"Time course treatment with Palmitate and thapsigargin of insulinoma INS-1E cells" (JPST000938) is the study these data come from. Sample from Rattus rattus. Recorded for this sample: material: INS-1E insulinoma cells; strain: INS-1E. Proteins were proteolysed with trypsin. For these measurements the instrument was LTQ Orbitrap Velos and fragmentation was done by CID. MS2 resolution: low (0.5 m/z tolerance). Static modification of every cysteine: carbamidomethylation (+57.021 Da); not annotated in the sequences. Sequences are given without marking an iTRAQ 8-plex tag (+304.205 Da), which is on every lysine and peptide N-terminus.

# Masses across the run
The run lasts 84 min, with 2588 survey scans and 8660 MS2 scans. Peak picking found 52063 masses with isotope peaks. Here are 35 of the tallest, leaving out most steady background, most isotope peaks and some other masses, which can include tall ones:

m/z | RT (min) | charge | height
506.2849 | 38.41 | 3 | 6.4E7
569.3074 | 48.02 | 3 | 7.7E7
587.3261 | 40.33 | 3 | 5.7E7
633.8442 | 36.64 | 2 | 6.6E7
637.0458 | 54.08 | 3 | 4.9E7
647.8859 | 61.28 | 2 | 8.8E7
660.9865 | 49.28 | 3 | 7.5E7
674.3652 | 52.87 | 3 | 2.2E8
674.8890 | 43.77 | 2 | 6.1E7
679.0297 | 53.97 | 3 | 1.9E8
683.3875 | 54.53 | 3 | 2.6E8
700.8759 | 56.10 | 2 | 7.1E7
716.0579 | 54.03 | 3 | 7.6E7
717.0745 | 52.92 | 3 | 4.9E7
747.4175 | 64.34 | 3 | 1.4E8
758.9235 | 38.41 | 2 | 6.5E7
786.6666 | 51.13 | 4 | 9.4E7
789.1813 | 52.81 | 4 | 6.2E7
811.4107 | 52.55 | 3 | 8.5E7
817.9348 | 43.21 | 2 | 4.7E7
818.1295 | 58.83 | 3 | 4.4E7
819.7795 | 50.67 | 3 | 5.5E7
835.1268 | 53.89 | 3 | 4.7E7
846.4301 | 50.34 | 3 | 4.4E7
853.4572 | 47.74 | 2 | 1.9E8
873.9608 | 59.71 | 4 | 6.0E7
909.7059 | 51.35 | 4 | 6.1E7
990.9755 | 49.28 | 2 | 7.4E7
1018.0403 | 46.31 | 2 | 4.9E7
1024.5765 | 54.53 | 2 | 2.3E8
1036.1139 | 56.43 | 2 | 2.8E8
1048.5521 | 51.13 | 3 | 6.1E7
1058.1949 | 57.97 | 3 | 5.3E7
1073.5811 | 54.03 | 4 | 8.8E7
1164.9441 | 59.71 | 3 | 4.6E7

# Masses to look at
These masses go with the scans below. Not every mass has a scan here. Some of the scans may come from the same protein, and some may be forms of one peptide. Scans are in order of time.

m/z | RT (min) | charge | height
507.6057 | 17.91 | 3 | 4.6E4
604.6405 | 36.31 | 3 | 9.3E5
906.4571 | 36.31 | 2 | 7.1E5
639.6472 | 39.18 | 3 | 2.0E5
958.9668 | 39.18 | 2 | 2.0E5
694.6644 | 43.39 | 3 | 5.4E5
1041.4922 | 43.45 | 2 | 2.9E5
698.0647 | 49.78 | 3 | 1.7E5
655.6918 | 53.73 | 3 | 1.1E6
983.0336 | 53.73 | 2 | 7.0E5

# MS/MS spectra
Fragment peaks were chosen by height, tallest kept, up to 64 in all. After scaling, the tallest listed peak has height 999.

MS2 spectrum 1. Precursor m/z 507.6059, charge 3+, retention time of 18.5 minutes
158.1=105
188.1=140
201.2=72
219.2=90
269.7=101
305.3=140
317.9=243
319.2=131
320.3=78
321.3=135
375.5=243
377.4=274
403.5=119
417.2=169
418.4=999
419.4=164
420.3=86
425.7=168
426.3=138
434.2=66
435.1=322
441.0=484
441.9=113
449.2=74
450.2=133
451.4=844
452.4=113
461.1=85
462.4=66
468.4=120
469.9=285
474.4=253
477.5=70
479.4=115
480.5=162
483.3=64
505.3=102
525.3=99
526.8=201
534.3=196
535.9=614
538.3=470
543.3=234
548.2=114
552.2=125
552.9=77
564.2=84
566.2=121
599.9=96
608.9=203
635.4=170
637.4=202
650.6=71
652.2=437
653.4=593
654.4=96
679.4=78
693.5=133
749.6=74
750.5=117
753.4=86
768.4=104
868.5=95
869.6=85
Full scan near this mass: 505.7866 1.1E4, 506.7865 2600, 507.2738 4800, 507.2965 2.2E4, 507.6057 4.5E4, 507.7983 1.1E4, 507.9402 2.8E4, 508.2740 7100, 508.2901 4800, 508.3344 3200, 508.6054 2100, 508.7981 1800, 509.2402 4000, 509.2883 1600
Labelled peaks: 377.4 b4(2+) | 418.4 b1 | 419.4 b1+i | 434.2 y1-NH3 | 435.1 y5(2+) or b5(2+) | 451.4 y1 | 452.4 y1+i | 477.5 a2 | 483.3 b6-H2O(2+) | 505.3 b2 | 535.9 b7(2+) | 538.3 y2 | 552.2 y7(2+) | 652.2 b3 | 653.4 y3 | 654.4 y3+i | 753.4 b4 | 768.4 y4 | 868.5 b5
Proposed peptide: LSM(ox)TDDSK (prob. 0.99)

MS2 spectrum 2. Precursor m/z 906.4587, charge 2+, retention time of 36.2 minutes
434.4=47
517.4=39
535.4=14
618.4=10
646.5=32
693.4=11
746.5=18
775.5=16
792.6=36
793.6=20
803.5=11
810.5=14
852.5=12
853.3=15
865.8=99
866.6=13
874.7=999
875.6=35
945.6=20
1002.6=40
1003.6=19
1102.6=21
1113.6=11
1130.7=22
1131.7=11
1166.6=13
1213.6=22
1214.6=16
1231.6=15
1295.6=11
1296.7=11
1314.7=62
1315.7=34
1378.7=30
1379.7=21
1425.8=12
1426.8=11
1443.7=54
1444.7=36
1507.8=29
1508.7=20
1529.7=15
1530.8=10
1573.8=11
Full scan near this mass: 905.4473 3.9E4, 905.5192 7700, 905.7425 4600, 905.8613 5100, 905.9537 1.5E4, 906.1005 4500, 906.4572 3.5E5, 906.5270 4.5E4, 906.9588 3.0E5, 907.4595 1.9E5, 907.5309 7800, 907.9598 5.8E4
Labelled peaks: 434.4 b1 | 646.5 y5 | 792.6 b4-H2O | 793.6 b4-H2O+i | 810.5 b4 | 1002.6 y9 | 1003.6 y9+i | 1130.7 y10 | 1131.7 y10+i
Proposed peptide: ETM(ox)QGGLEETLQR (prob. 0.90)

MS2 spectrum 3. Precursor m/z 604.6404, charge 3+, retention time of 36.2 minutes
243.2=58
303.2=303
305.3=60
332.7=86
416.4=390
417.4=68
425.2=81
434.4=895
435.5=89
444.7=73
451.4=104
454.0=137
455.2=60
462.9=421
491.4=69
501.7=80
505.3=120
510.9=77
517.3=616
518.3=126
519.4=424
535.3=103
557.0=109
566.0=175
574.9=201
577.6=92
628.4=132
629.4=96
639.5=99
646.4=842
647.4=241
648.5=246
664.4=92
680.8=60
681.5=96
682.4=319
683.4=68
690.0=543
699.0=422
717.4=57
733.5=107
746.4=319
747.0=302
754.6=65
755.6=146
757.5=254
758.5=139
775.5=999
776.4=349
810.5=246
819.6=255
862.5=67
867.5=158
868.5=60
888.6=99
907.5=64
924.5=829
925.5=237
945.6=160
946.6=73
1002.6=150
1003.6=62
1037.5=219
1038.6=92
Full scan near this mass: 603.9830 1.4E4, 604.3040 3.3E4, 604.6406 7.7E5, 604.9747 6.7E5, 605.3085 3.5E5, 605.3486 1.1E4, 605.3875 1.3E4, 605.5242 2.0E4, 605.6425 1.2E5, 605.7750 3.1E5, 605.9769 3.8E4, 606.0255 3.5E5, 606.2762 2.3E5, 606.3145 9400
Same neutral mass as scan 2, at another charge and at about the same time. Shared peaks include scan 2's b1, y5 and y9.
Labelled peaks: 303.2 y2 | 416.4 y3 | 417.4 y3+i | 434.4 b1 | 435.5 b1+i | 444.7 y7(2+) | 454.0 b6-H2O(2+) | 462.9 b6(2+) | 517.3 y4 | 518.3 y4+i | 519.4 b7(2+) | 535.3 b2 | 557.0 y10-H2O(2+) | 566.0 y10(2+) | 574.9 b8-H2O(2+) | 628.4 y5-H2O | 639.5 y11(2+) or b9-H2O(2+) | 646.4 y5 | 647.4 y5+i | 648.5 b9(2+) | 664.4 b3-H2O | 682.4 b3 | 683.4 b3+i | 690.0 y12(2+) | 699.0 b10(2+) | 746.4 b11-H2O(2+) | 755.6 b11(2+) | 757.5 y6-H2O | 758.5 y6-H2O+i | 775.5 y6 | 776.4 y6+i | 810.5 b4 or b12-H2O(2+) | 819.6 b12(2+) | 867.5 b5 | 868.5 b5+i | 888.6 y7 | 907.5 b6-NH3 | 924.5 b6 | 925.5 b6+i | 945.6 y8 | 946.6 y8+i | 1002.6 y9 | 1003.6 y9+i | 1037.5 b7 | 1038.6 b7+i
Proposed peptide: ETM(ox)QGGLEETLQR (prob. 0.99)

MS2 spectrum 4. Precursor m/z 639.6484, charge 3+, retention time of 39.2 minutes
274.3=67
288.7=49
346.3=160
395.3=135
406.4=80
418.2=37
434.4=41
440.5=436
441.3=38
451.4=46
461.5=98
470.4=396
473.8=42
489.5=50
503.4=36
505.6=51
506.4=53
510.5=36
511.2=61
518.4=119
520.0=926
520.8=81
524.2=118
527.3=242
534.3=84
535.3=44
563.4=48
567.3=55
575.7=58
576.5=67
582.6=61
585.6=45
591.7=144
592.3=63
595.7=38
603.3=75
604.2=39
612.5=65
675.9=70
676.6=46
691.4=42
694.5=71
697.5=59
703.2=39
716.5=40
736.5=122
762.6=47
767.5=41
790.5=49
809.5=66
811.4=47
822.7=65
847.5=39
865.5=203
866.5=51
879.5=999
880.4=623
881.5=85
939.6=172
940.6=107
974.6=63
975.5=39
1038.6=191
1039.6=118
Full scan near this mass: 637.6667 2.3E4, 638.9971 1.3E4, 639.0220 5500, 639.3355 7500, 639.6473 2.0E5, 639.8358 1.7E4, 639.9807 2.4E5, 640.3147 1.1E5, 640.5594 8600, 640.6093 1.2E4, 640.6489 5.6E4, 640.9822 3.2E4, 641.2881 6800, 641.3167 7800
Labelled peaks: 406.4 b1 | 440.5 y7(2+) | 451.4 y3 | 470.4 b5(2+) | 506.4 a2 | 520.0 b6(2+) | 534.3 b2 | 697.5 b3 | 811.4 b4 | 879.5 y7 | 880.4 y7+i | 939.6 b5 | 940.6 b5+i | 1038.6 b6 | 1039.6 b6+i
Proposed peptide: TQYNQVPSEDFER (prob. 0.99)

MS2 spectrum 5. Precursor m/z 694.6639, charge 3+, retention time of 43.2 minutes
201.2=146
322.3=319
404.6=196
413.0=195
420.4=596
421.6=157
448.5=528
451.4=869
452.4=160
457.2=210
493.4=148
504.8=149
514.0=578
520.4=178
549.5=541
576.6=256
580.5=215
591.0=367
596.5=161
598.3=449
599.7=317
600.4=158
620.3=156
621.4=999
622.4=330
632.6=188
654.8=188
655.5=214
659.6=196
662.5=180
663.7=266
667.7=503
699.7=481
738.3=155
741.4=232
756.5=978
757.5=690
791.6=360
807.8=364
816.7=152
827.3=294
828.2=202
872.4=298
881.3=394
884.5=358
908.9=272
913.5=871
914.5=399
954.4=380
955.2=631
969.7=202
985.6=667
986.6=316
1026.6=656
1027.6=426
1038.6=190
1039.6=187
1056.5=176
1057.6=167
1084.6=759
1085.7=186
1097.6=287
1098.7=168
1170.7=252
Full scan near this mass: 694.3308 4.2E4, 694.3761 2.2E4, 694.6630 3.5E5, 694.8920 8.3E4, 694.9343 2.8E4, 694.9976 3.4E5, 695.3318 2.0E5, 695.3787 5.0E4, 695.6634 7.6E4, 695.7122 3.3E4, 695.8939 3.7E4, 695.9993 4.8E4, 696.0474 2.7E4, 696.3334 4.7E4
Labelled peaks: 322.3 y2 | 420.4 b1 | 451.4 y3 | 452.4 y3+i | 493.4 y8(2+) | 549.5 b8(2+) | 580.5 y4-H2O | 591.0 b9-H2O(2+) | 598.3 y4 | 662.5 y12-H2O(2+) | 699.7 b11(2+) | 741.4 b4 | 756.5 y6 | 816.7 b13(2+) | 881.3 b14(2+) | 884.5 y7 | 913.5 b6 | 914.5 b6+i | 954.4 b15(2+) | 985.6 y8 | 986.6 y8+i | 1026.6 b7 | 1027.6 b7+i | 1038.6 y9-H2O | 1056.5 y9 | 1097.6 b8 | 1098.7 b8+i
Proposed peptide: DSSM(ox)TAIATQASM(ox)EFR (prob. 0.99)

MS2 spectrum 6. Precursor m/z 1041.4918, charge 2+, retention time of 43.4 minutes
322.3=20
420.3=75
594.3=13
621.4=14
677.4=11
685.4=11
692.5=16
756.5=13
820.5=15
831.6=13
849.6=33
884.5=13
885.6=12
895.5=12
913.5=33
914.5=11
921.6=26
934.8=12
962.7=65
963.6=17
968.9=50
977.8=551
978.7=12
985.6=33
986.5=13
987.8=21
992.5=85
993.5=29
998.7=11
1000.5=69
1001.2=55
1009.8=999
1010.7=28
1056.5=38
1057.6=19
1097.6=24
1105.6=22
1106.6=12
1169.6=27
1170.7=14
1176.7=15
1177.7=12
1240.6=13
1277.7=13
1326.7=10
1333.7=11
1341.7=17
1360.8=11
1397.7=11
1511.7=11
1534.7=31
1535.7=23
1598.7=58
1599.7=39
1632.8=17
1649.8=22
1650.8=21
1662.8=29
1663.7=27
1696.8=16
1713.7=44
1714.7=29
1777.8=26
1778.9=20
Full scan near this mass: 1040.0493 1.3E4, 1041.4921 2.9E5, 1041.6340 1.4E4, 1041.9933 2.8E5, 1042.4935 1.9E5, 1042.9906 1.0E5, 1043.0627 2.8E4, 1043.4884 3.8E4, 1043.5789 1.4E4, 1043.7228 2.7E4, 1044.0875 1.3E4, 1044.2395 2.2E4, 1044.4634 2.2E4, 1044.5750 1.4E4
The same neutral mass as scan 5, in a different charge state and at about the same time. The peaks in common include scan 5's b1, b6, b8, y8 and y9.
Labelled peaks: 420.3 b1 | 685.4 y5 | 913.5 b6 | 914.5 b6+i | 985.6 y8 | 986.5 y8+i | 1056.5 y9 | 1057.6 y9+i | 1097.6 b8 | 1169.6 y10 | 1326.7 b10 | 1397.7 b11 | 1662.8 y15 | 1663.7 y15+i
Proposed peptide: DSSM(ox)TAIATQASM(ox)EFR (prob. 0.90)

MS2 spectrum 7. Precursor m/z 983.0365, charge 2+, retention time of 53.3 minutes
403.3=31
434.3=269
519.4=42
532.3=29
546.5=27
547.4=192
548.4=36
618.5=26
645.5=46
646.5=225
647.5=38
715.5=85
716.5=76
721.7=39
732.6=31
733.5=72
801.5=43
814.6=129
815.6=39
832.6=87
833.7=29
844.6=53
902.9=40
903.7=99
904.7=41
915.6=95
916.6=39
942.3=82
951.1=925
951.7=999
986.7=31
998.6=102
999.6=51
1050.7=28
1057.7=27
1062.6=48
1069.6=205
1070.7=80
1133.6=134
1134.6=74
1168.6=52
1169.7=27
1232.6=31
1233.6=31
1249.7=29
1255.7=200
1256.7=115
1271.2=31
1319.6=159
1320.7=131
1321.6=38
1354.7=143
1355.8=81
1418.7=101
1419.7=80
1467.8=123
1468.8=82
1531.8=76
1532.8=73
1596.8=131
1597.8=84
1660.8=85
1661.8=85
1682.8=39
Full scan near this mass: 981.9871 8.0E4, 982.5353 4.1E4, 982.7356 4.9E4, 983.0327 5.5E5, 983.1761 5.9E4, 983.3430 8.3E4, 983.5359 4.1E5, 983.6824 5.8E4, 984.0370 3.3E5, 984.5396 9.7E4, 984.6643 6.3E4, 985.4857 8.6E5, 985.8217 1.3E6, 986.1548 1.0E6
Labelled peaks: 403.3 y3 | 434.3 b1 | 519.4 a2 | 532.3 y4 | 547.4 b2 | 548.4 b2+i | 618.5 a3 | 645.5 y5 | 646.5 b3 | 647.5 b3+i | 715.5 b4-H2O | 733.5 b4 | 814.6 b5-H2O | 815.6 b5-H2O+i | 832.6 b5 | 833.7 b5+i | 844.6 y7 | 903.7 b6 | 904.7 b6+i | 915.6 y8 | 916.6 y8+i | 1050.7 b7 | 1062.6 y9 | 1133.6 y10 | 1134.6 y10+i | 1249.7 b9 | 1319.6 y12 | 1418.7 y13 | 1419.7 y13+i | 1531.8 y14 | 1532.8 y14+i
Proposed peptide: EIVSVAM(ox)AQALEEVR (prob. 0.99)

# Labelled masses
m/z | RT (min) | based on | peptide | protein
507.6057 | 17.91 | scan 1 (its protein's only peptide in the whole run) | LSM(ox)TDDSK | Birc6 (rests on one peptide)
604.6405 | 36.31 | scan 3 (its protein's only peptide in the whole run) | ETM(ox)QGGLEETLQR | Bloc1s5 (rests on one peptide)
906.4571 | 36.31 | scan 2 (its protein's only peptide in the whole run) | ETM(ox)QGGLEETLQR | Bloc1s5 (rests on one peptide)
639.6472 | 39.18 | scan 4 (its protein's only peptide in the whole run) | TQYNQVPSEDFER | Cxadr (rests on one peptide)
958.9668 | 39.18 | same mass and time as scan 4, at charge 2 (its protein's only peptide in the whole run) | TQYNQVPSEDFER | Cxadr (rests on one peptide)
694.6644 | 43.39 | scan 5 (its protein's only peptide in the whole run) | DSSM(ox)TAIATQASM(ox)EFR | Ralgapb (rests on one peptide)
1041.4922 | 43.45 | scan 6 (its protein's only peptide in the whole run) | DSSM(ox)TAIATQASM(ox)EFR | Ralgapb (rests on one peptide)
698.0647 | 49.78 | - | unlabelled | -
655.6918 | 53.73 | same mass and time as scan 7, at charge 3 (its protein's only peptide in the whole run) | EIVSVAM(ox)AQALEEVR | Golga1 (rests on one peptide)
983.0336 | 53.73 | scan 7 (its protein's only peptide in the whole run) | EIVSVAM(ox)AQALEEVR | Golga1 (rests on one peptide)